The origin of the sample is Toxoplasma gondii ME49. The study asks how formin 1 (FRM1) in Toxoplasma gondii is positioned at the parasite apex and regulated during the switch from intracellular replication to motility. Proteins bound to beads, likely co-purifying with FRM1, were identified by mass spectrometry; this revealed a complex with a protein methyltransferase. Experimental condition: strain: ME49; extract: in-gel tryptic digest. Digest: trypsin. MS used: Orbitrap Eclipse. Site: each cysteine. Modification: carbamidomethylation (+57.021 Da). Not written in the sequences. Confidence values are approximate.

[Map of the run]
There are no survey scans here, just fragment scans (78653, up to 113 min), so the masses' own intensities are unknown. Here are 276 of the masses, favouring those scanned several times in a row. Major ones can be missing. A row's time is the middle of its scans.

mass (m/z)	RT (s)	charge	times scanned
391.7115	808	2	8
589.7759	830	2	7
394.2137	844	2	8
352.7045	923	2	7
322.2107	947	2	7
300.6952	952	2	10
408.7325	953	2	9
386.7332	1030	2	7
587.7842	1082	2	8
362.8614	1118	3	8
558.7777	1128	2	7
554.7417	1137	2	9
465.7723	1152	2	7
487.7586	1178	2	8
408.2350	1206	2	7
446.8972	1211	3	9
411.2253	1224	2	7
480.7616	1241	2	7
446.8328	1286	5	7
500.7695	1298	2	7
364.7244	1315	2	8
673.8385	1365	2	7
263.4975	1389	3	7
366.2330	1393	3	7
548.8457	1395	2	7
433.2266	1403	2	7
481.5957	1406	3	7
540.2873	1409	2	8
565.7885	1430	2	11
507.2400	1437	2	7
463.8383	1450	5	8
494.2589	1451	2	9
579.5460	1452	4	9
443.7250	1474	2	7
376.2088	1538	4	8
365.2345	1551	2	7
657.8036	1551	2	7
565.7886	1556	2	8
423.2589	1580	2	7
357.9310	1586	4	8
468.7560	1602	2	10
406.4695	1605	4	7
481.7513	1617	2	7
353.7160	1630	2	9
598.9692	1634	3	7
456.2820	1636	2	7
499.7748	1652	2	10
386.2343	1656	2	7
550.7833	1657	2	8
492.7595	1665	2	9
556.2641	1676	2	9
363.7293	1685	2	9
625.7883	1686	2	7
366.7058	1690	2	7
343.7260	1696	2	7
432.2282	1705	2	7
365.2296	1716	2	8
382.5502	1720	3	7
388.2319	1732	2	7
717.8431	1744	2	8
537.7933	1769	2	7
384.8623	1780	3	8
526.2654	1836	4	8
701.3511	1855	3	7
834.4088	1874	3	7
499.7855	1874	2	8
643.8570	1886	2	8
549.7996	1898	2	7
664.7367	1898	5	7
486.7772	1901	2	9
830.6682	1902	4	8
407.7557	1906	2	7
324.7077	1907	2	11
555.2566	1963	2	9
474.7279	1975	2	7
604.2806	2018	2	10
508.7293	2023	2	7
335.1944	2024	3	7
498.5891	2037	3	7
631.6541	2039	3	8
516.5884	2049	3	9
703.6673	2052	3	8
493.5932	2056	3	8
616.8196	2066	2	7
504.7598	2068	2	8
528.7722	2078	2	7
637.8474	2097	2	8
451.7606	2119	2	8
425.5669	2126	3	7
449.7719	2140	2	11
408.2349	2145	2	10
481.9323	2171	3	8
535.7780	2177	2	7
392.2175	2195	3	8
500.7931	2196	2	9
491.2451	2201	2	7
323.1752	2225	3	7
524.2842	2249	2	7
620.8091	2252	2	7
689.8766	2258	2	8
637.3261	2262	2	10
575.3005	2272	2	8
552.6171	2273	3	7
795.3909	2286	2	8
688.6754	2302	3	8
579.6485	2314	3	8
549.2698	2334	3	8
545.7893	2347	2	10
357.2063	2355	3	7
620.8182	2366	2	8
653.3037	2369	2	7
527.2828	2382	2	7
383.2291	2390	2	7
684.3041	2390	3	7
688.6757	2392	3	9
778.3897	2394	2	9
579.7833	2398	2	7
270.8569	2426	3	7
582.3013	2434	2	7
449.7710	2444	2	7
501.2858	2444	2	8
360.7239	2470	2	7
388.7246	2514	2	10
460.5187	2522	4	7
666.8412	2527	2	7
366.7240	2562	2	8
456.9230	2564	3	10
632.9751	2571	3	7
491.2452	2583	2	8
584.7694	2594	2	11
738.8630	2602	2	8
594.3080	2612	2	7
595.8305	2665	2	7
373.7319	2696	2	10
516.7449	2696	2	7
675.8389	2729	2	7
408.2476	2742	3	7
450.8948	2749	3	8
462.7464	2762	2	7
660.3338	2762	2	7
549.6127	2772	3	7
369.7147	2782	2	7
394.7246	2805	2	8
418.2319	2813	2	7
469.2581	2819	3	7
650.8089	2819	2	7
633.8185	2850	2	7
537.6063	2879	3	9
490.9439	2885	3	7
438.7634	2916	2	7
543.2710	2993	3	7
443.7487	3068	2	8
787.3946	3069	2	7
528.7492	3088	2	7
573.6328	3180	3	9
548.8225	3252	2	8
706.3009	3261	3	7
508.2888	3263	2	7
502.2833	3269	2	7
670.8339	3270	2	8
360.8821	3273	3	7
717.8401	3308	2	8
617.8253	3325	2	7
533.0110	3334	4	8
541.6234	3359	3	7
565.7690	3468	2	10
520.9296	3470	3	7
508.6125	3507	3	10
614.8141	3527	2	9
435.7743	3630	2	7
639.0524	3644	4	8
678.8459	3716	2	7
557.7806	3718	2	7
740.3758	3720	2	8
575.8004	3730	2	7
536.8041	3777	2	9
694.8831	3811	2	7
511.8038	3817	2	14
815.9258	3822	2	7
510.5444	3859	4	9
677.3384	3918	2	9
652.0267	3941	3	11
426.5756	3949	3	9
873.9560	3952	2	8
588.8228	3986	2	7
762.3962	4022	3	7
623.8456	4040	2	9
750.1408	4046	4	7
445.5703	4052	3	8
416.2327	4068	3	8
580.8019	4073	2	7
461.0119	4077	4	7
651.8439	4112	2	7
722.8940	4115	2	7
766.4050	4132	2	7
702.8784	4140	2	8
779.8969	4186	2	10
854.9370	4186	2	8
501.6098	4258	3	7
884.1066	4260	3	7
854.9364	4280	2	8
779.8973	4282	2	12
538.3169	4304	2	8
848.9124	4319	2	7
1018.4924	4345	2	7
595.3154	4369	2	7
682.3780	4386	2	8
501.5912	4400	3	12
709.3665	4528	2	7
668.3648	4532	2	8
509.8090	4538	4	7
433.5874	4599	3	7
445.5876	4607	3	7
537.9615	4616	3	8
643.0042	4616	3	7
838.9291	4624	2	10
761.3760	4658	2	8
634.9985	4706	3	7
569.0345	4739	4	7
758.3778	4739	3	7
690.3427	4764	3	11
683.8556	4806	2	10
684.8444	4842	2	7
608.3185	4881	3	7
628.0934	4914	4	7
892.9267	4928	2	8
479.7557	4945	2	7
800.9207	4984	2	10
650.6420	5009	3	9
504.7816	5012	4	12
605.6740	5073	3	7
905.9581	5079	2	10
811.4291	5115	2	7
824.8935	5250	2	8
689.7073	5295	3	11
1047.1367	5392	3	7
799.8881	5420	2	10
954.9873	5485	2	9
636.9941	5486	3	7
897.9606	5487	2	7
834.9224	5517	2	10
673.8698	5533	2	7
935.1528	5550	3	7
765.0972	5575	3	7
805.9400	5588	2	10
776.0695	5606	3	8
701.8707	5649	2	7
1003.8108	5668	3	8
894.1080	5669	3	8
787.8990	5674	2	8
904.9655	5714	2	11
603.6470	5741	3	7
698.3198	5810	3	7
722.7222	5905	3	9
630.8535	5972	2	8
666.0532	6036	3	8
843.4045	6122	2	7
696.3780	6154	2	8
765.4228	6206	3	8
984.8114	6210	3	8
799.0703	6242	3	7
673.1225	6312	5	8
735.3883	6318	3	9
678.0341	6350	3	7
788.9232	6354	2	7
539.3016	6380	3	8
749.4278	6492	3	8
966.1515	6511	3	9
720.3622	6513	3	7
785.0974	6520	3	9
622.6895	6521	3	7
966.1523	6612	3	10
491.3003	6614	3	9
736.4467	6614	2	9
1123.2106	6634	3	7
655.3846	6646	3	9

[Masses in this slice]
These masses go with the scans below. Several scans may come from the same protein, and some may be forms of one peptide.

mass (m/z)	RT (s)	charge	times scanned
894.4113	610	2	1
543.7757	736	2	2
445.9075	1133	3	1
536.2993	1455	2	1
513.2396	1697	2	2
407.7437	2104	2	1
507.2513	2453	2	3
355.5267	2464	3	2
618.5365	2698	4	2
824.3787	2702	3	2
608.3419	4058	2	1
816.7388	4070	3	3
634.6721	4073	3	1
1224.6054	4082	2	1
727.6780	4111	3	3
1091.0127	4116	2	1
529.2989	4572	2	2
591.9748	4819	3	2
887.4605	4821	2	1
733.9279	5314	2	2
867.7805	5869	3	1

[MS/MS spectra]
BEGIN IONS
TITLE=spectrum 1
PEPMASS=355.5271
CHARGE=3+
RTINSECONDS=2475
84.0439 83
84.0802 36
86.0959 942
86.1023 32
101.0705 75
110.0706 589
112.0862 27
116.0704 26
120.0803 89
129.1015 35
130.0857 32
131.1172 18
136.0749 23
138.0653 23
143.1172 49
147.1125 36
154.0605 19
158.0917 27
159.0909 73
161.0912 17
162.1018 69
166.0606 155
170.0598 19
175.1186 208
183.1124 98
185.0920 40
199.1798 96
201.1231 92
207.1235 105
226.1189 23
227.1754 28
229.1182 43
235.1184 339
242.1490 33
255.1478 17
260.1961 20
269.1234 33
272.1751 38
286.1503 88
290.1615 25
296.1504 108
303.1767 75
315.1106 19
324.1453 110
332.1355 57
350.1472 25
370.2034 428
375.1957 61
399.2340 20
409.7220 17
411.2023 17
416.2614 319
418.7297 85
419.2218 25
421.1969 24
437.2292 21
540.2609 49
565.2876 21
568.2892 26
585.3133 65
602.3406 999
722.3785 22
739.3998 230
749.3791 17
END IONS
Peak identities:
mz,ion
175.1186,y1
303.1767,y2
416.2614,y3
602.3406,y4
739.3998,y5
370.2034,y5^2
418.7297,y6^2
229.1182,b2
158.0917,y1-17
286.1503,y2-17
399.2340,y3-17
585.3133,y4-17
722.3785,y5-17
201.1231,a2
207.1235,internal PH-28
235.1184,internal PH
242.1490,internal LQ
296.1504,internal HW-28
324.1453,internal HW
350.1472,internal DPH
421.1969,internal PHW
437.2292,internal HWL
565.2876,internal HWLQ
84.0439,immonium Q-17
86.0959,immonium L/I
101.0705,immonium Q
110.0706,immonium H
112.0862,immonium R-17
159.0909,immonium W
Suggested sequence: IDPHWLQR (99%)

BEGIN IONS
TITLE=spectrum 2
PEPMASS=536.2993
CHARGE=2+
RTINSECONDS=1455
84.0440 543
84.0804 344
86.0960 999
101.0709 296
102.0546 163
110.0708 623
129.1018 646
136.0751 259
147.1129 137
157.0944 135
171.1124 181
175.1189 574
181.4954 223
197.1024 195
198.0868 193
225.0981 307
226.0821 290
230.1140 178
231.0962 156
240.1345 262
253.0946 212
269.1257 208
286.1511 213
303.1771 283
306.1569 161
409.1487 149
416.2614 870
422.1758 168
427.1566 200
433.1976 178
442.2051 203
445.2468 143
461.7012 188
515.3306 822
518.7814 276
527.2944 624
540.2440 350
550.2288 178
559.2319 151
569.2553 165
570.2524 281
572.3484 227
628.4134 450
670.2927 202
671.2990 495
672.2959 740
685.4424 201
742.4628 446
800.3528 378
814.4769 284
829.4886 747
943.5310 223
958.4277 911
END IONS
Peak identities:
mz,ion
175.1189,y1
303.1771,y2
416.2614,y3
515.3306,y4
628.4134,y5
742.4628,y6
829.4886,y7
943.5310,y8
286.1511,y2-17
225.0981,b2-18
226.0821,b2-17
427.1566,b4-17
540.2440,b5-17
101.0709,a1
527.2944,p-18^2
84.0440,immonium Q-17
86.0960,immonium L/I
Suggested sequence: QNSNLVLQR (99%)

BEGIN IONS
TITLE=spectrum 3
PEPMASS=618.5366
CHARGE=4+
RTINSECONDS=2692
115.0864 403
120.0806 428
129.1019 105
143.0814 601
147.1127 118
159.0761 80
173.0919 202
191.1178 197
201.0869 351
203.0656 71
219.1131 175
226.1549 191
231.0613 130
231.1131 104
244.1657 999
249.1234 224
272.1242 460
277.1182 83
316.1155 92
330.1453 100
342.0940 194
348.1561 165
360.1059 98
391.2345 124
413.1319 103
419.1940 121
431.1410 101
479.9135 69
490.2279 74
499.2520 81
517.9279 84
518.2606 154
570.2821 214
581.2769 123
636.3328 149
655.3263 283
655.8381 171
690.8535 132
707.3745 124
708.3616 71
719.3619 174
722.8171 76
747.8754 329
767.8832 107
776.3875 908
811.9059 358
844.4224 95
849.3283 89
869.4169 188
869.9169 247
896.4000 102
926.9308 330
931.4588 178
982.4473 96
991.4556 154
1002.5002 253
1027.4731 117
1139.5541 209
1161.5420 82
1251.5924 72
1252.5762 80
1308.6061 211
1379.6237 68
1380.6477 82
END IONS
Peak identities:
mz,ion
147.1127,y1
244.1657,y2
391.2345,y3
636.3328,y6
707.3745,y7
844.4224,y8
931.4588,y9
1002.5002,y10
1139.5541,y11
570.2821,y11^2
655.3263,y13^2
690.8535,y14^2
719.3619,y15^2
479.9135,y15^3
747.8754,y16^2
776.3875,y17^2
517.9279,y17^3
811.9059,y18^2
869.4169,y19^2
926.9308,y20^2
991.4556,y21^2
143.0814,b2
272.1242,b3
419.1940,b4
490.2279,b5
849.3283,b8
129.1019,y1-18
226.1549,y2-18
767.8832,y17-17^2
982.4473,y21-18^2
115.0864,a2
159.0761,internal AS
173.0919,internal AE-28
191.1178,internal FA-28
201.0869,internal AE
203.0656,internal DD-28
219.1131,internal FA
231.0613,internal DD
249.1234,internal EF-28
277.1182,internal EF
316.1155,internal AED
330.1453,internal AEF-18
342.0940,internal EDD-18
348.1561,internal AEF
360.1059,internal EDD
431.1410,internal AEDD
120.0806,immonium F
518.2606,y17^3 iso1
869.9169,y19^2 iso1
Suggested sequence: AAEFAEDDAGGGAGLHASHASSAFPK (99%)

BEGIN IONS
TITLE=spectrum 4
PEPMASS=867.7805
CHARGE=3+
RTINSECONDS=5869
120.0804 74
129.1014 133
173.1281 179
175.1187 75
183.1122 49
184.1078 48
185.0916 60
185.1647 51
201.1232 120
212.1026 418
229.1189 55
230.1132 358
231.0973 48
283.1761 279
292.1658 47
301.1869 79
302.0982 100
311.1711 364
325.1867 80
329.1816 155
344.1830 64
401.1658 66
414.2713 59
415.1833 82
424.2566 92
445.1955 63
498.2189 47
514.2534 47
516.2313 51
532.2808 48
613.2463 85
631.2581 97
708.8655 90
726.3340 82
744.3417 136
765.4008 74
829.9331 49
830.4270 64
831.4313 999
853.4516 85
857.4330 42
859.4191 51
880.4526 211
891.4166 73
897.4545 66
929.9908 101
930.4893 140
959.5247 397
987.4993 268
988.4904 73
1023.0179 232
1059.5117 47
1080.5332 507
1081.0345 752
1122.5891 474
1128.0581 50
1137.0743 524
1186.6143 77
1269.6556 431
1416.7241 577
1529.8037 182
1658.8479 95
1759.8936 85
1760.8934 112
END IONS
Peak identities:
mz,ion
175.1187,y1
532.2808,y4
831.4313,y7
959.5247,y8
1122.5891,y9
1269.6556,y10
1416.7241,y11
708.8655,y11^2
1529.8037,y12
765.4008,y12^2
1658.8479,y13
829.9331,y13^2
1759.8936,y14
880.4526,y14^2
929.9908,y15^2
987.4993,y16^2
1023.0179,y17^2
1080.5332,y18^2
1137.0743,y19^2
1186.6143,y20^2
230.1132,b3
329.1816,b4
1128.0581,y19-18^2
212.1026,b3-18
311.1711,b4-18
424.2566,b5-18
301.1869,a4
173.1281,internal TV-28
183.1122,internal TV-18
201.1232,internal TV
229.1189,internal LD
231.0973,internal TE
292.1658,internal YK
302.0982,internal DAD
344.1830,internal TEI
401.1658,internal DADV
415.1833,internal LDAD
445.1955,internal DVTE
120.0804,immonium F
930.4893,y15^2 iso1
1081.0345,y18^2 iso1
1760.8934,y14 iso1
Suggested sequence: GATVLDADVTEIFFYKPTTQQTR (99%)

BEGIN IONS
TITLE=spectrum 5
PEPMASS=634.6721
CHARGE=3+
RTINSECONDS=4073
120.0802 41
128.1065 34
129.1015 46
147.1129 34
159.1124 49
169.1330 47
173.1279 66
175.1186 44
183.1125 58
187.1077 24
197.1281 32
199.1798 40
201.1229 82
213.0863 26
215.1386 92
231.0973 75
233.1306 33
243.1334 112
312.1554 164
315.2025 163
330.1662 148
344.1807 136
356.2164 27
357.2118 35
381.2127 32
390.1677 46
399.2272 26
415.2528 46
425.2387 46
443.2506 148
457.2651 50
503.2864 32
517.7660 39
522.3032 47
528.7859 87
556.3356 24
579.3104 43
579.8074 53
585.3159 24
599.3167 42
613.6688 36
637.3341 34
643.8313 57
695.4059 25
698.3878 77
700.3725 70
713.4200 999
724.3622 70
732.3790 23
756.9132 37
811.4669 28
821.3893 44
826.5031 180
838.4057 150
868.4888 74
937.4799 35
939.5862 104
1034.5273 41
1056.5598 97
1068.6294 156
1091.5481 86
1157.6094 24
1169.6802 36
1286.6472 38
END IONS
Peak identities:
mz,ion
175.1186,y1
522.3032,y4
637.3341,y5
724.3622,y6
838.4057,y7
937.4799,y8
1034.5273,y9
517.7660,y9^2
1091.5481,y10
599.3167,b5
698.3878,b6
811.4669,b7
868.4888,b8
120.0802,immonium F
Suggested sequence: KNVEQVLGPVNSDVFTR (99%)
Looks chimeric with: VTELIPLSTPAK (2+), giving y1 147.1129, b2 201.1229, y3 315.2025, b3 330.1662, b4 443.2506, y5 503.2864, b5 556.3356, y7 713.4200, y8 826.5031, y9 939.5862, y10 1068.6294, y11 1169.6802

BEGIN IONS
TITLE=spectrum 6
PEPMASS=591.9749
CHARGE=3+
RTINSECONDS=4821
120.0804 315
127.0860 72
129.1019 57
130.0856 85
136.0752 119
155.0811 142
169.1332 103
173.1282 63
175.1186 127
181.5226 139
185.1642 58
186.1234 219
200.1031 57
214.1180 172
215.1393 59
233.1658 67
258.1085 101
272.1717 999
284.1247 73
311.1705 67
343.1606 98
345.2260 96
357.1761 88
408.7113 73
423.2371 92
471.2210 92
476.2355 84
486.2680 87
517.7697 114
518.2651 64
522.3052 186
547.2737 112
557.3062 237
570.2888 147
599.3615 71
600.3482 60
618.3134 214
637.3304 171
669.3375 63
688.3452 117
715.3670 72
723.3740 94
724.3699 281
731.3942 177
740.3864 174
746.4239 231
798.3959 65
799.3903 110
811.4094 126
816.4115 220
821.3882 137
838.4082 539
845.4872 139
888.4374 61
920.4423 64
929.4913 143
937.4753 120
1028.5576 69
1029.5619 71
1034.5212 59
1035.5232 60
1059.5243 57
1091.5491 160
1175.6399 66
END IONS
Against scan 5, the neutral mass is about 128.09 Da lighter. Recurring here: that scan's y4, y5, y6, y7, y8, y9, y9^2 and y10. Moved by the same mass: scan 5's b5 to 471.2210 (b4 here), b6 to 570.2888 (b5 here), b8 to 740.3864 (b7 here).
Peak identities:
mz,ion
175.1186,y1
423.2371,y3
522.3052,y4
637.3304,y5
724.3699,y6
838.4082,y7
937.4753,y8
1034.5212,y9
517.7697,y9^2
1091.5491,y10
214.1180,b2
343.1606,b3
471.2210,b4
570.2888,b5
740.3864,b7
821.3882,y7-17
920.4423,y8-17
723.3740,b7-17
186.1234,a2
311.1705,internal PVN
357.1761,internal VEQ
120.0804,immonium F
1035.5232,y9 iso1
Suggested sequence: NVEQVLGPVNSDVFTR (99%)

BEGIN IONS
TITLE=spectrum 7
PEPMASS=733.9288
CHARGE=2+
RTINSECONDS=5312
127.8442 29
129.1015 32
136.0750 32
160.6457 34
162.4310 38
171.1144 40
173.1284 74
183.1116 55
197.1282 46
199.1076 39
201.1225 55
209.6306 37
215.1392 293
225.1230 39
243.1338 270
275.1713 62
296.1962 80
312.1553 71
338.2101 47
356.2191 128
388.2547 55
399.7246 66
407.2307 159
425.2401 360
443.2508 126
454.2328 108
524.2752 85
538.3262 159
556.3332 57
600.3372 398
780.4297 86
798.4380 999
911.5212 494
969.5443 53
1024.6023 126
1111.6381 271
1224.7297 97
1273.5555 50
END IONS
Peak identities:
mz,ion
275.1713,y2
388.2547,y3
600.3372,y5
798.4380,y7
399.7246,y7^2
911.5212,y8
1024.6023,y9
1111.6381,y10
1224.7297,y11
243.1338,b2
356.2191,b3
443.2508,b4
556.3332,b5
129.1015,y1-18
780.4297,y7-18
225.1230,b2-18
338.2101,b3-18
425.2401,b4-18
538.3262,b5-18
215.1392,a2
171.1144,internal PT-28
173.1284,internal LS-28
183.1116,internal LS-18
199.1076,internal PT
201.1225,internal LS
454.2328,internal PDIQ
524.2752,internal PTPDI
Suggested sequence: EILSILPTPDIQK (99%)

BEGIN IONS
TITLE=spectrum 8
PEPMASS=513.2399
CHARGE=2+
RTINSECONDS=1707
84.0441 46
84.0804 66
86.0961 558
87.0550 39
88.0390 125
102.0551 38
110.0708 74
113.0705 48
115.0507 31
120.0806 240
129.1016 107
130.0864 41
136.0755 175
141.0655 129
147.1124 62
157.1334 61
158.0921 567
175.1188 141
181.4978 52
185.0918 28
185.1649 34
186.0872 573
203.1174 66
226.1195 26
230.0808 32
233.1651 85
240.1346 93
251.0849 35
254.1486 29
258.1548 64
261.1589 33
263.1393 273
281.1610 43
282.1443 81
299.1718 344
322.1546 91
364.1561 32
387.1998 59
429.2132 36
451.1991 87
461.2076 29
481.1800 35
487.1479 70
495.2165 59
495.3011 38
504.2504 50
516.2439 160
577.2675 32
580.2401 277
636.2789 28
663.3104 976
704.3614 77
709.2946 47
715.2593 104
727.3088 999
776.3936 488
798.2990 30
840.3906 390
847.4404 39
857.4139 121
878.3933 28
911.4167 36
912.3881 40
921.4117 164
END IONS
Peak identities:
mz,ion
175.1188,y1
322.1546,y2
451.1991,y3
580.2401,y4
727.3088,y5
364.1561,y5^2
840.3906,y6
186.0872,b2
299.1718,b3
258.1548,y2-64
387.1998,y3-64
516.2439,y4-64
663.3104,y5-64
709.2946,y5-18
776.3936,y6-64
281.1610,b3-18
282.1443,b3-17
429.2132,b4-17
87.0550,a1
158.0921,a2
233.1651,internal IF-28
261.1589,internal IF
84.0441,immonium E-18
86.0961,immonium L/I
102.0551,immonium E
120.0806,immonium F
Suggested sequence: NAIFEEM(ox)R (99%)

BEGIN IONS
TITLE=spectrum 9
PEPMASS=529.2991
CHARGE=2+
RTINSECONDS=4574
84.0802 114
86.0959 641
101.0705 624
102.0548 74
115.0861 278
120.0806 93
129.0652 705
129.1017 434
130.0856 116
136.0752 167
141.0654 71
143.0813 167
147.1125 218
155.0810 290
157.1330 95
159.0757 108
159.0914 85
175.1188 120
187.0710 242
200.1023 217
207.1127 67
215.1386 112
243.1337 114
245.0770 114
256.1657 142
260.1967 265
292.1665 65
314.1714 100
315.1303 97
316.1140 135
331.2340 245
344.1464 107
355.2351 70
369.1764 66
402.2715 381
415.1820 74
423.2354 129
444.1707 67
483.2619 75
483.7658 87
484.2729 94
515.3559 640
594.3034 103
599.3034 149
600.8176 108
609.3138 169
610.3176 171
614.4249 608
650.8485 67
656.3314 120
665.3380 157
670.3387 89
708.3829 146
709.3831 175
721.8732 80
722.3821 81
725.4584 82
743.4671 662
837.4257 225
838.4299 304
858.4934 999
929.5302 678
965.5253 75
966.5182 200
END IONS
Peak identities:
mz,ion
147.1125,y1
260.1967,y2
331.2340,y3
402.2715,y4
515.3559,y5
614.4249,y6
743.4671,y7
858.4934,y8
929.5302,y9
129.0652,b2
200.1023,b3
315.1303,b4
444.1707,b5
656.3314,b7
129.1017,y1-18
130.0856,y1-17
725.4584,y7-18
101.0705,a2
159.0757,internal AD-28
187.0710,internal AD
245.0770,internal DE
316.1140,internal ADE
344.1464,internal DEV
355.2351,internal VLAA
415.1820,internal ADEV
84.0802,immonium K-17
86.0959,immonium L/I
102.0548,immonium E
Suggested sequence: GAADEVLAALK (99%)
Looks chimeric with: AALEAYKEVWTFR (3+), giving b2 143.0813, y1 175.1188, b3 256.1657, y3 423.2354, y4 609.3138, y5 708.3829, y6 837.4257, y7 965.5253

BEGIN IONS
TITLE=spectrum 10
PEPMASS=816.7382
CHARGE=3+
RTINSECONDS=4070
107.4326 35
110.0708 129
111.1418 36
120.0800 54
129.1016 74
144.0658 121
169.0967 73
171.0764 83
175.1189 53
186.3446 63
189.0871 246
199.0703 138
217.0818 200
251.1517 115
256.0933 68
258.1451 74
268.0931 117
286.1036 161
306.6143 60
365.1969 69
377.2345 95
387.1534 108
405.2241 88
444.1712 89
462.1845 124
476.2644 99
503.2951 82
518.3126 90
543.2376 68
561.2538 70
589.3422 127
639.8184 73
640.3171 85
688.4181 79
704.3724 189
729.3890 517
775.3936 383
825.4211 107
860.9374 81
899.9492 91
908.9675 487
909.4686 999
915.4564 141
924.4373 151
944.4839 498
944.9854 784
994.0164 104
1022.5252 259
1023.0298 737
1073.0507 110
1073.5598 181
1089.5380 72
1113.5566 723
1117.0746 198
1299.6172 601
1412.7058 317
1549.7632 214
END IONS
Peak identities:
mz,ion
175.1189,y1
503.2951,y5
729.3890,y7
365.1969,y7^2
915.4564,y9
1113.5566,y11
1299.6172,y13
1412.7058,y14
1549.7632,y15
775.3936,y15^2
908.9675,y18^2
944.4839,y19^2
994.0164,y20^2
1022.5252,y21^2
1073.0507,y22^2
217.0818,b2
462.1845,b5
561.2538,b6
199.0703,b2-18
286.1036,b3-18
387.1534,b4-18
444.1712,b5-18
543.2376,b6-18
189.0871,a2
169.0967,internal AP
251.1517,internal HL
258.1451,internal TGV
405.2241,internal PAVH
518.3126,internal PAVHL
110.0708,immonium H
909.4686,y18^2 iso1
944.9854,y19^2 iso1
1073.5598,y22^2 iso1
Suggested sequence: DTSTGVAPAVHLGEPTGEPESLAGR (99%)

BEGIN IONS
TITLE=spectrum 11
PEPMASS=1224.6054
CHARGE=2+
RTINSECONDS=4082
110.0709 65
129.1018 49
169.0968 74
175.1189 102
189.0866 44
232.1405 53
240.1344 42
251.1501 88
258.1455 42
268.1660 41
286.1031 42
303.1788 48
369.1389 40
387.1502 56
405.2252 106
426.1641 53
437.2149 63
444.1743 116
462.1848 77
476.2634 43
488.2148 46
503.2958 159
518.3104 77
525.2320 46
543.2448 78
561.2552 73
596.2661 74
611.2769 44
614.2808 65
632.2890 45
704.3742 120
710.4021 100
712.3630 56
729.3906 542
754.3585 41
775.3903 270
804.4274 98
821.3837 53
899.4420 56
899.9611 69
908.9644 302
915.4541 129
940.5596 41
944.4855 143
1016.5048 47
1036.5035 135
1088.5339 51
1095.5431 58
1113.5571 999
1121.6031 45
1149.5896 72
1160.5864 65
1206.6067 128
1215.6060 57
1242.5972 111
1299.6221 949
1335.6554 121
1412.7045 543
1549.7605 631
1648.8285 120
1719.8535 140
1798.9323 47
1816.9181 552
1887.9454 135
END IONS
Same neutral mass as scan 10, in a different charge state and at about the same time. The peaks in common include scan 10's y9, y11, y13, y14, y15, y15^2, y18^2 and y19^2.
Peak identities:
mz,ion
175.1189,y1
232.1405,y2
303.1788,y3
503.2958,y5
729.3906,y7
915.4541,y9
1016.5048,y10
1113.5571,y11
1242.5972,y12
1299.6221,y13
1412.7045,y14
1549.7605,y15
775.3903,y15^2
1648.8285,y16
1719.8535,y17
1816.9181,y18
908.9644,y18^2
1887.9454,y19
944.4855,y19^2
462.1848,b5
561.2552,b6
632.2890,b7
899.4420,b10
1036.5035,b11
1149.5896,b12
1206.6067,b13
1335.6554,b14
712.3630,y7-17
1095.5431,y11-18
1798.9323,y18-18
899.9611,y18-18^2
286.1031,b3-18
387.1502,b4-18
444.1743,b5-18
543.2448,b6-18
614.2808,b7-18
189.0866,a2
1121.6031,a12
1215.6060,p-18^2
169.0968,internal AP
240.1344,internal APA
251.1501,internal HL
258.1455,internal TGV
268.1660,internal VAP
405.2252,internal PAVH
437.2149,internal HLGE
518.3104,internal PAVHL
110.0709,immonium H
Suggested sequence: DTSTGVAPAVHLGEPTGEPESLAGR (99%)

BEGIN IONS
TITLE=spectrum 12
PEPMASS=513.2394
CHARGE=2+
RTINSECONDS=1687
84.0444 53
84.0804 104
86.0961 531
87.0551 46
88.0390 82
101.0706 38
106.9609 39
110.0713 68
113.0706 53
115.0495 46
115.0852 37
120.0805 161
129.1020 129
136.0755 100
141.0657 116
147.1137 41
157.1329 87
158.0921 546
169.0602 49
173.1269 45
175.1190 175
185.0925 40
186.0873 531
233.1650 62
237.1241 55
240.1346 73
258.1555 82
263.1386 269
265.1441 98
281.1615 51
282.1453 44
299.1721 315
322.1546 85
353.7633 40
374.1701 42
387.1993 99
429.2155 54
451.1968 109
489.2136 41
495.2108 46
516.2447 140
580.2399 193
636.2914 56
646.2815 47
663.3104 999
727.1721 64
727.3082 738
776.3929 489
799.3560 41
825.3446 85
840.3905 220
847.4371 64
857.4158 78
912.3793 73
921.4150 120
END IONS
The same precursor as scan 8 and at about the same time. Shared peaks include scan 8's b2, b3, y1, y2, y3, y4, y5 and y6.
Peak identities:
mz,ion
175.1190,y1
322.1546,y2
451.1968,y3
580.2399,y4
727.3082,y5
840.3905,y6
186.0873,b2
299.1721,b3
258.1555,y2-64
387.1993,y3-64
516.2447,y4-64
663.3104,y5-64
776.3929,y6-64
847.4371,y7-64
169.0602,b2-17
281.1615,b3-18
282.1453,b3-17
429.2155,b4-17
87.0551,a1
158.0921,a2
84.0444,immonium E-18
86.0961,immonium L/I
120.0805,immonium F
Suggested sequence: NAIFEEM(ox)R (99%)

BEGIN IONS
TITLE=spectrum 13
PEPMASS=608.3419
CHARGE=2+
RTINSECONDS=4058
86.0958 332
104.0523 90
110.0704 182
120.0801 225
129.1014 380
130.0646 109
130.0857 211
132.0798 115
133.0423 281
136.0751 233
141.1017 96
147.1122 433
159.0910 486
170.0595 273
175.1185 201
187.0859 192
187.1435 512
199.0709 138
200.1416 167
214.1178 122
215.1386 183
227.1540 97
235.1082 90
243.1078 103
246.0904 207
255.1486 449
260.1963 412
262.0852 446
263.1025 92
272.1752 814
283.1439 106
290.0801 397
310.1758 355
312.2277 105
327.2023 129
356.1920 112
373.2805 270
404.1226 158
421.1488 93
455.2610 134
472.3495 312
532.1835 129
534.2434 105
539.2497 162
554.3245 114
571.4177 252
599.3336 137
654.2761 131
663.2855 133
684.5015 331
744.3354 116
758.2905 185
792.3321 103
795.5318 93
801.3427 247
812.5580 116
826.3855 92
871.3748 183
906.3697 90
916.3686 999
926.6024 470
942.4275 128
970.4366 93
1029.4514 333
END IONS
Peak identities:
mz,ion
147.1122,y1
260.1963,y2
373.2805,y3
472.3495,y4
571.4177,y5
684.5015,y6
812.5580,y7
926.6024,y8
290.0801,b2
404.1226,b3
532.1835,b4
744.3354,b6
129.1014,y1-18
130.0857,y1-17
795.5318,y7-17
133.0423,a1
262.0852,a2
599.3336,p-18^2
312.2277,internal LVV
356.1920,internal NQL
455.2610,internal NQLV
86.0958,immonium L/I
Suggested sequence: CENQLVVILK (99%)

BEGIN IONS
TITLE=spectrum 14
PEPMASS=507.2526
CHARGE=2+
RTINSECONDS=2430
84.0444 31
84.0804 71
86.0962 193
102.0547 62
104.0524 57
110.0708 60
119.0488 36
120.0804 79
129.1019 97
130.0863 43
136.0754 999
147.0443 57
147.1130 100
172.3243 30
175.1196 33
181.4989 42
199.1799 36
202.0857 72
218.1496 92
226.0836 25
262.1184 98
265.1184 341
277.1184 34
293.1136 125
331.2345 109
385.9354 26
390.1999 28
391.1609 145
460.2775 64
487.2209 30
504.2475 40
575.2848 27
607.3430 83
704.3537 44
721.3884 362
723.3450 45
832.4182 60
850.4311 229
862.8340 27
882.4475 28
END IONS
Peak identities:
mz,ion
147.1130,y1
218.1496,y2
331.2345,y3
460.2775,y4
607.3430,y5
721.3884,y6
850.4311,y7
293.1136,b2
129.1019,y1-18
130.0863,y1-17
832.4182,y7-18
265.1184,a2
262.1184,internal NF
277.1184,internal FE
390.1999,internal FEL
391.1609,internal ENF
504.2475,internal NFEL
84.0444,immonium E-18
84.0804,immonium K-17
86.0962,immonium L/I
102.0547,immonium E
120.0804,immonium F
136.0754,immonium Y
Suggested sequence: YENFELAK (99%)

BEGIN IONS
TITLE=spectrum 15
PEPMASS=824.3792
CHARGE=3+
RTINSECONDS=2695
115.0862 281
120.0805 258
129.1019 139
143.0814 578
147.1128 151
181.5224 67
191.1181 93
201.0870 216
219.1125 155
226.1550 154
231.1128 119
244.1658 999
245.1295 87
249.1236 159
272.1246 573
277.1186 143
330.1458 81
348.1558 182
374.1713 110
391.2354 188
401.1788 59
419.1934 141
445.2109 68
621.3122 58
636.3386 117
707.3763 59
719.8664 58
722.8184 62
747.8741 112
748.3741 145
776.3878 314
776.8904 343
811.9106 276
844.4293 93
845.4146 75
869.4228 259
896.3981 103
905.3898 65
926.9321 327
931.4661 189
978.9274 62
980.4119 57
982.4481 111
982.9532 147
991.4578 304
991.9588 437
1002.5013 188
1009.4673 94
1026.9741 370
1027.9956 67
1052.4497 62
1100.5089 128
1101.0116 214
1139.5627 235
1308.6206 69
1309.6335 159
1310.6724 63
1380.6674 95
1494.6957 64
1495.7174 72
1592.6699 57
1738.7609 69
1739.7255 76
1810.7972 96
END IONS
The same neutral mass as scan 3, at another charge and at about the same time. Shared peaks include that scan's y10, y11, y16^2, y17^2, y18^2, y19^2, y20^2 and y21^2.
Peak identities:
mz,ion
147.1128,y1
244.1658,y2
391.2354,y3
636.3386,y6
707.3763,y7
844.4293,y8
931.4661,y9
1002.5013,y10
1139.5627,y11
747.8741,y16^2
776.3878,y17^2
811.9106,y18^2
869.4228,y19^2
926.9321,y20^2
991.4578,y21^2
1026.9741,y22^2
1100.5089,y23^2
143.0814,b2
272.1246,b3
419.1934,b4
129.1019,y1-18
226.1550,y2-18
982.4481,y21-18^2
982.9532,y21-17^2
401.1788,b4-18
115.0862,a2
191.1181,internal FA-28
201.0870,internal AE
219.1125,internal FA
245.1295,internal FP
249.1236,internal EF-28
277.1186,internal EF
330.1458,internal AEF-18
348.1558,internal AEF
120.0805,immonium F
748.3741,y16^2 iso1
776.8904,y17^2 iso1
991.9588,y21^2 iso1
1101.0116,y23^2 iso1
Suggested sequence: AAEFAEDDAGGGAGLHASHASSAFPK (99%)

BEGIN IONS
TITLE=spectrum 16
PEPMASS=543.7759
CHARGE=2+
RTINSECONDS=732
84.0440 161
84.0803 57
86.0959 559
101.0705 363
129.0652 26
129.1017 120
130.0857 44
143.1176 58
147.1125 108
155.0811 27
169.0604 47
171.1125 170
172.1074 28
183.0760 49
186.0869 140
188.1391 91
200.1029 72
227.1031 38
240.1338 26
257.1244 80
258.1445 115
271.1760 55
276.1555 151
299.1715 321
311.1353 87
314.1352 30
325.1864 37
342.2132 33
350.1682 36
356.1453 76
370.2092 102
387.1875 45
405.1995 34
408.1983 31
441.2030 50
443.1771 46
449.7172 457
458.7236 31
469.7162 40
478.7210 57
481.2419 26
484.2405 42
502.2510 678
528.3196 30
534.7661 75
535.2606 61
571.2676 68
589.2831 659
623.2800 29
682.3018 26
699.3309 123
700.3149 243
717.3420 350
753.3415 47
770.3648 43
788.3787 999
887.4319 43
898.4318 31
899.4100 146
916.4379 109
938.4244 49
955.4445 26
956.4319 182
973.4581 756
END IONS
Peak identities:
mz,ion
147.1125,y1
276.1555,y2
405.1995,y3
502.2510,y4
589.2831,y5
717.3420,y6
788.3787,y7
916.4379,y8
458.7236,y8^2
973.4581,y9
171.1125,b2
299.1715,b3
370.2092,b4
129.1017,y1-18
130.0857,y1-17
258.1445,y2-18
387.1875,y3-18
484.2405,y4-18
571.2676,y5-18
699.3309,y6-18
700.3149,y6-17
350.1682,y6-18^2
770.3648,y7-18
898.4318,y8-18
899.4100,y8-17
449.7172,y8-18^2
955.4445,y9-18
956.4319,y9-17
478.7210,y9-17^2
481.2419,b5-17
143.1176,a2
271.1760,a3
342.2132,a4
534.7661,p-18^2
535.2606,p-17^2
172.1074,internal QA-28
186.0869,internal GQ
200.1029,internal QA
227.1031,internal PE
257.1244,internal GQA
314.1352,internal SPE
356.1453,internal PEE
443.1771,internal SPEE
84.0440,immonium E-18
84.0803,immonium K-17
86.0959,immonium L/I
101.0705,immonium Q
Suggested sequence: LGQAQSPEEK (99%)

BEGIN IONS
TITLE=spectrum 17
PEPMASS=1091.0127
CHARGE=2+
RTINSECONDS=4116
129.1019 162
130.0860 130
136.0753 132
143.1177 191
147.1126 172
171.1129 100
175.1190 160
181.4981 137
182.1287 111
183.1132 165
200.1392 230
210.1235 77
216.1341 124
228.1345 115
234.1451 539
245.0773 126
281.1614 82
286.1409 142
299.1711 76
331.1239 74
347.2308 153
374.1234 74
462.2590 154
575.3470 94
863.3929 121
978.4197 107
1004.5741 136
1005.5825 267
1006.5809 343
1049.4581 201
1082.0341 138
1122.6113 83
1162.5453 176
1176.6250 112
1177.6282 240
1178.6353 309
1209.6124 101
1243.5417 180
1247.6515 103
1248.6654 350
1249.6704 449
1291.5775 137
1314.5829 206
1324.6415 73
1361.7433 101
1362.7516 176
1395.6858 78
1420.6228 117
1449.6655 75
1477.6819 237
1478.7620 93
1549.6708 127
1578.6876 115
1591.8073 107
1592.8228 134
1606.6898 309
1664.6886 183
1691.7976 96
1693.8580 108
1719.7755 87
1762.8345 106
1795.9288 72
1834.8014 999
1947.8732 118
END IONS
Peak identities:
mz,ion
147.1126,y1
234.1451,y2
347.2308,y3
462.2590,y4
575.3470,y5
1209.6124,y10
1324.6415,y11
1395.6858,y12
171.1129,b2
286.1409,b3
1243.5417,b11
1314.5829,b12
1606.6898,b14
1719.7755,b15
1834.8014,b16
1947.8732,b17
129.1019,y1-18
130.0860,y1-17
216.1341,y2-18
143.1177,a2
1578.6876,a14
374.1234,internal DEE
136.0753,immonium Y
Suggested sequence: AVDEEELADRDAYELDISK (99%)

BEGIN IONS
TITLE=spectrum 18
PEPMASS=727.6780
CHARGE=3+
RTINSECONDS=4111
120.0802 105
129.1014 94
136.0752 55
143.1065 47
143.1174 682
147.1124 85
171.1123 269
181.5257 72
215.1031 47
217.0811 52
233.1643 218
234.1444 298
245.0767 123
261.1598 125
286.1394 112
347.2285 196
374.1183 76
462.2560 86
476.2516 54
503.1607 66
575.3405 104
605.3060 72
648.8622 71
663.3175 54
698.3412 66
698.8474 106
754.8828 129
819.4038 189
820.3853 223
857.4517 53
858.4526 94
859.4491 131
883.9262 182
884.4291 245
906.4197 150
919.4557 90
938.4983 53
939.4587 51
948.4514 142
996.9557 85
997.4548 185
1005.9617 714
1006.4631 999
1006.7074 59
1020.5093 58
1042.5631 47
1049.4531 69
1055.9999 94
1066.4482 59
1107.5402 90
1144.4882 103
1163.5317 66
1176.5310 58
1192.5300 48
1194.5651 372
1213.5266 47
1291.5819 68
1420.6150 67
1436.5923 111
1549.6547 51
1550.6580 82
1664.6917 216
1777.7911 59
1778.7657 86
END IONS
The same neutral mass as scan 17, in a different charge state and at about the same time. Shared peaks include scan 17's b2, b3, y1, y2, y3, y4 and y5.
Peak identities:
mz,ion
147.1124,y1
234.1444,y2
347.2285,y3
462.2560,y4
575.3405,y5
605.3060,y10^2
698.3412,y12^2
754.8828,y13^2
819.4038,y14^2
883.9262,y15^2
948.4514,y16^2
1005.9617,y17^2
171.1123,b2
286.1394,b3
129.1014,y1-18
996.9557,y17-18^2
997.4548,y17-17^2
143.1174,a2
215.1031,internal VD
217.0811,internal DE-28
245.0767,internal DE
374.1183,internal DEE
503.1607,internal DEEE
136.0752,immonium Y
698.8474,y12^2 iso1
884.4291,y15^2 iso1
1006.4631,y17^2 iso1
Suggested sequence: AVDEEELADRDAYELDISK (99%)

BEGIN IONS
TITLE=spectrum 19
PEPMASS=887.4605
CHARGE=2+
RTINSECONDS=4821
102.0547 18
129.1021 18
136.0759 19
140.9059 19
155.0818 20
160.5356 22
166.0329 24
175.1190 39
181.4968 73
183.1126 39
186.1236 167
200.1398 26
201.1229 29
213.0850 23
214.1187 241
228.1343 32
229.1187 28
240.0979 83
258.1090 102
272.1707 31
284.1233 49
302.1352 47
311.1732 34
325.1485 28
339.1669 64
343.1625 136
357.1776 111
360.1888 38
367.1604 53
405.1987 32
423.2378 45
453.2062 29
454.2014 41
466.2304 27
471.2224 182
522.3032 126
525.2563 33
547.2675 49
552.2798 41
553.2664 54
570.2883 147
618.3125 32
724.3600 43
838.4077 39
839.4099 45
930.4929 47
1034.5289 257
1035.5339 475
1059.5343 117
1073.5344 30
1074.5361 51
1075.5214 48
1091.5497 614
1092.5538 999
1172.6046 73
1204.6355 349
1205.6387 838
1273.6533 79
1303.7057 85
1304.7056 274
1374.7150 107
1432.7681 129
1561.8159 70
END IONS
The same neutral mass as scan 6, at another charge and at about the same time. Shared peaks include scan 6's b5, y1, y3, y4, y6, y7, y9 and y10.
Peak identities:
mz,ion
175.1190,y1
423.2378,y3
522.3032,y4
724.3600,y6
838.4077,y7
1034.5289,y9
1091.5497,y10
1204.6355,y11
1303.7057,y12
214.1187,b2
343.1625,b3
471.2224,b4
570.2883,b5
1073.5344,y10-18
1074.5361,y10-17
325.1485,b3-18
453.2062,b4-18
552.2798,b5-18
553.2664,b5-17
186.1236,a2
311.1732,internal PVN
339.1669,internal VEQ-18
357.1776,internal VEQ
102.0547,immonium E
Suggested sequence: NVEQVLGPVNSDVFTR (99%)
Looks chimeric with: ATEVTTLEAQLAAAEEK (2+), giving b3 302.1352, y3 405.1987, y6 618.3125, y9 930.4929, y10 1059.5343, y13 1374.7150

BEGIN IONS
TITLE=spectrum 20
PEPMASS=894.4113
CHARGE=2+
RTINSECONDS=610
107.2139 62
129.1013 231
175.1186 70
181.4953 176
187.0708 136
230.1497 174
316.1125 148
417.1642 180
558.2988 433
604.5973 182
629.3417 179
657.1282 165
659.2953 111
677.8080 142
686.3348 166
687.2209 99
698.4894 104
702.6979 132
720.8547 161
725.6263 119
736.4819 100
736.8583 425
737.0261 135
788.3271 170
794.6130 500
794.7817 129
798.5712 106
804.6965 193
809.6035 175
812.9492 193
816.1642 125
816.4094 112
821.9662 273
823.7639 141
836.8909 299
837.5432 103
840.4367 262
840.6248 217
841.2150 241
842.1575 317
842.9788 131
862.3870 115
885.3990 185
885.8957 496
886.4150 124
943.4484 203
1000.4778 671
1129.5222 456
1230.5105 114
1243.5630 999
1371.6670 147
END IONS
Peak identities:
mz,ion
175.1186,y1
558.2988,y5
629.3417,y6
943.4484,y10
1000.4778,y11
1129.5222,y12
1243.5630,y13
1371.6670,y14
686.3348,y14^2
736.8583,y15^2
836.8909,y17^2
187.0708,b2
316.1125,b3
417.1642,b4
659.2953,b6
788.3271,b7
1230.5105,b13
677.8080,y14-17^2
885.3990,p-18^2
885.8957,p-17^2
230.1497,internal TK
Suggested sequence: DAETKNEGGGAEAPQASR (99%)

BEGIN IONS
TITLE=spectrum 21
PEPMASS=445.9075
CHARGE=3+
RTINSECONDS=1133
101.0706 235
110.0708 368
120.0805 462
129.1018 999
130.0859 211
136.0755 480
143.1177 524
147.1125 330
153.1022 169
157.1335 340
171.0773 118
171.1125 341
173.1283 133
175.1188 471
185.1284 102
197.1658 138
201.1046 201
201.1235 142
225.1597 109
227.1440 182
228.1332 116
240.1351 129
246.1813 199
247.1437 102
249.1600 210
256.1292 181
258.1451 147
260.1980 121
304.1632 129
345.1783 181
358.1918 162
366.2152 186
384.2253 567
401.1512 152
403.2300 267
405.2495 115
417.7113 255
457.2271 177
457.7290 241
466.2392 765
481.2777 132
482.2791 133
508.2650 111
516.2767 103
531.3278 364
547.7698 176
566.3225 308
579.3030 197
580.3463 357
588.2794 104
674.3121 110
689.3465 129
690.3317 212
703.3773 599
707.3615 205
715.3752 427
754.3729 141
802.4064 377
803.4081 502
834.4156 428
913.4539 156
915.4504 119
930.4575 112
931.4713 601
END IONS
Peak identities:
mz,ion
175.1188,y1
304.1632,y2
403.2300,y3
531.3278,y4
703.3773,y6
834.4156,y7
417.7113,y7^2
931.4713,y8
466.2392,y8^2
547.7698,y9^2
405.2495,b3
913.4539,y8-18
457.2271,y8-18^2
457.7290,y8-17^2
225.1597,b2-17
508.2650,b9-17^2
401.1512,internal PMGD
136.0755,immonium Y
Suggested sequence: KLYPMGDKVER (99%)
Looks chimeric with: KPASPVVAVQSPGREEK (4+), giving y1 147.1125, b4 384.2253, b5 481.2777, b6 580.3463, y6 715.3752, y7 802.4064

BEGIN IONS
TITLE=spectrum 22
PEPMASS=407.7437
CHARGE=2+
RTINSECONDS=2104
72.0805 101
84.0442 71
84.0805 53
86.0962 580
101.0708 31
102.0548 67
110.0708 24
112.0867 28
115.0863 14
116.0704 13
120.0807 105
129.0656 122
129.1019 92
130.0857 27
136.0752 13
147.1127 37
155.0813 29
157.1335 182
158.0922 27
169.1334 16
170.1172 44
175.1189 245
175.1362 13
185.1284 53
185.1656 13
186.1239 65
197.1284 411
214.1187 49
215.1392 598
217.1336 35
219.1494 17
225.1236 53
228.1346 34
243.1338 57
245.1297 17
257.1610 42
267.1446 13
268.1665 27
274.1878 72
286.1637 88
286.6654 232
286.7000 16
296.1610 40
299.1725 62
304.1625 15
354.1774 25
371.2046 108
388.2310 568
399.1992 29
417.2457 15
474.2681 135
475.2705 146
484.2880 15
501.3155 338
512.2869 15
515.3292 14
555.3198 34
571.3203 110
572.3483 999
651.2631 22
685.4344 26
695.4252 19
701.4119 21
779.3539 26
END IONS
Peak identities:
mz,ion
175.1189,y1
274.1878,y2
388.2310,y3
501.3155,y4
572.3483,y5
685.4344,y6
243.1338,b2
158.0922,y1-17
257.1610,y2-17
371.2046,y3-17
484.2880,y4-17
555.3198,y5-17
225.1236,b2-18
296.1610,b3-18
102.0548,a1
215.1392,a2
157.1335,internal IA-28
185.1284,internal IA
186.1239,internal NV-28
214.1187,internal NV
228.1346,internal IN
299.1725,internal AIN
72.0805,immonium V
84.0442,immonium E-18
86.0962,immonium L/I
112.0867,immonium R-17
Suggested sequence: EIAINVR (99%)

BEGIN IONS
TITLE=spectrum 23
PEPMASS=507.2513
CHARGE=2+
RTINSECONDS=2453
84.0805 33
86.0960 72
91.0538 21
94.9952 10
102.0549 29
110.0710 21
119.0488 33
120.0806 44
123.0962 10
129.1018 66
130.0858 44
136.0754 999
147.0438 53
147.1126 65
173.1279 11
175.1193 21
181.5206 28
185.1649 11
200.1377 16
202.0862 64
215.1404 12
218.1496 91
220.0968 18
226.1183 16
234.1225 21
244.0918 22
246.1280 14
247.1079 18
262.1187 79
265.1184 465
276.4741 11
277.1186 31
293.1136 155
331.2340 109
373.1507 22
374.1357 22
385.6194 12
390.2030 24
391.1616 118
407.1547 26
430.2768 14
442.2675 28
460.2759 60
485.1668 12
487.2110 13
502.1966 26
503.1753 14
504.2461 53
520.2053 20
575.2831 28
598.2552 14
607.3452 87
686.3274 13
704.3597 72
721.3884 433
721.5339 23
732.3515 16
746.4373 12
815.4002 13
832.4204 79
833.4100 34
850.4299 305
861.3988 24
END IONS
The same precursor as scan 14 and at about the same time. The peaks in common include scan 14's b2, y1, y2, y3, y4, y5, y6 and y7.
Peak identities:
mz,ion
147.1126,y1
218.1496,y2
331.2340,y3
460.2759,y4
607.3452,y5
721.3884,y6
850.4299,y7
293.1136,b2
407.1547,b3
129.1018,y1-18
130.0858,y1-17
200.1377,y2-18
442.2675,y4-18
704.3597,y6-17
832.4204,y7-18
833.4100,y7-17
265.1184,a2
234.1225,internal NF-28
244.0918,internal EN
262.1187,internal NF
277.1186,internal FE
373.1507,internal ENF-18
390.2030,internal FEL
391.1616,internal ENF
504.2461,internal NFEL
520.2053,internal ENFE
84.0805,immonium K-17
86.0960,immonium L/I
102.0549,immonium E
120.0806,immonium F
136.0754,immonium Y
Suggested sequence: YENFELAK (99%)

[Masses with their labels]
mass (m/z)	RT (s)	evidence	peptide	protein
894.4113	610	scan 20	DAETKNEGGGAEAPQASR	Activating signal cointegrator 1 complex subunit 3 family 1 ASCC3L1, putative (S8G5E6)
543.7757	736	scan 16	LGQAQSPEEK	Activating signal cointegrator 1 complex subunit 3 family 1 ASCC3L1, putative (S8G5E6)
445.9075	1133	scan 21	KLYPMGDKVER	Activating signal cointegrator 1 complex subunit 3 family 1 ASCC3L1, putative (S8G5E6)
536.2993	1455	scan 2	QNSNLVLQR	Activating signal cointegrator 1 complex subunit 3 family 1 ASCC3L1, putative (S8G5E6)
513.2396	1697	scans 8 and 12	NAIFEEM(ox)R	Activating signal cointegrator 1 complex subunit 3 family 1 ASCC3L1, putative (S8G5E6)
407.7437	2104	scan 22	EIAINVR	Activating signal cointegrator 1 complex subunit 3 family 1 ASCC3L1, putative (S8G5E6)
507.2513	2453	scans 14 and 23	YENFELAK	Activating signal cointegrator 1 complex subunit 3 family 1 ASCC3L1, putative (S8G5E6)
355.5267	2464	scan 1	IDPHWLQR	Activating signal cointegrator 1 complex subunit 3 family 1 ASCC3L1, putative (S8G5E6)
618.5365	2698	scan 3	AAEFAEDDAGGGAGLHASHASSAFPK	Activating signal cointegrator 1 complex subunit 3 family 1 ASCC3L1, putative (S8G5E6)
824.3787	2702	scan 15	AAEFAEDDAGGGAGLHASHASSAFPK	Activating signal cointegrator 1 complex subunit 3 family 1 ASCC3L1, putative (S8G5E6)
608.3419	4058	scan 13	CENQLVVILK	Activating signal cointegrator 1 complex subunit 3 family 1 ASCC3L1, putative (S8G5E6)
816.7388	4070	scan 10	DTSTGVAPAVHLGEPTGEPESLAGR	Activating signal cointegrator 1 complex subunit 3 family 1 ASCC3L1, putative (S8G5E6)
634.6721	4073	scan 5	KNVEQVLGPVNSDVFTR	Activating signal cointegrator 1 complex subunit 3 family 1 ASCC3L1, putative (S8G5E6)
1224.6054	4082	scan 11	DTSTGVAPAVHLGEPTGEPESLAGR	Activating signal cointegrator 1 complex subunit 3 family 1 ASCC3L1, putative (S8G5E6)
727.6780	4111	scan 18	AVDEEELADRDAYELDISK	Activating signal cointegrator 1 complex subunit 3 family 1 ASCC3L1, putative (S8G5E6)
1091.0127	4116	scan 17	AVDEEELADRDAYELDISK	Activating signal cointegrator 1 complex subunit 3 family 1 ASCC3L1, putative (S8G5E6)
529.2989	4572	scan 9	GAADEVLAALK	Activating signal cointegrator 1 complex subunit 3 family 1 ASCC3L1, putative (S8G5E6)
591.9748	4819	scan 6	NVEQVLGPVNSDVFTR	Activating signal cointegrator 1 complex subunit 3 family 1 ASCC3L1, putative (S8G5E6)
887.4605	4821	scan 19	NVEQVLGPVNSDVFTR	Activating signal cointegrator 1 complex subunit 3 family 1 ASCC3L1, putative (S8G5E6)
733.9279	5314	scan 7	EILSILPTPDIQK	Activating signal cointegrator 1 complex subunit 3 family 1 ASCC3L1, putative (S8G5E6)
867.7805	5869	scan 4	GATVLDADVTEIFFYKPTTQQTR	Activating signal cointegrator 1 complex subunit 3 family 1 ASCC3L1, putative (S8G5E6)

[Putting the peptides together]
- Scans 1, 2, 3, 4, 5, 6, 7, 8, 9, 10, 11, 12, 13, 14, 15, 16, 17, 18, 19, 20, 21, 22 and 23: 17 peptides of Activating signal cointegrator 1 complex subunit 3 family 1 ASCC3L1, putative (TGME49_223390, S8G5E6). These scans cover residues 15-59, 87-109, 133-143, 154-170, 247-273, 291-321, 336-353, 377-383, 402-427 and 434-451 of its 2207 residues.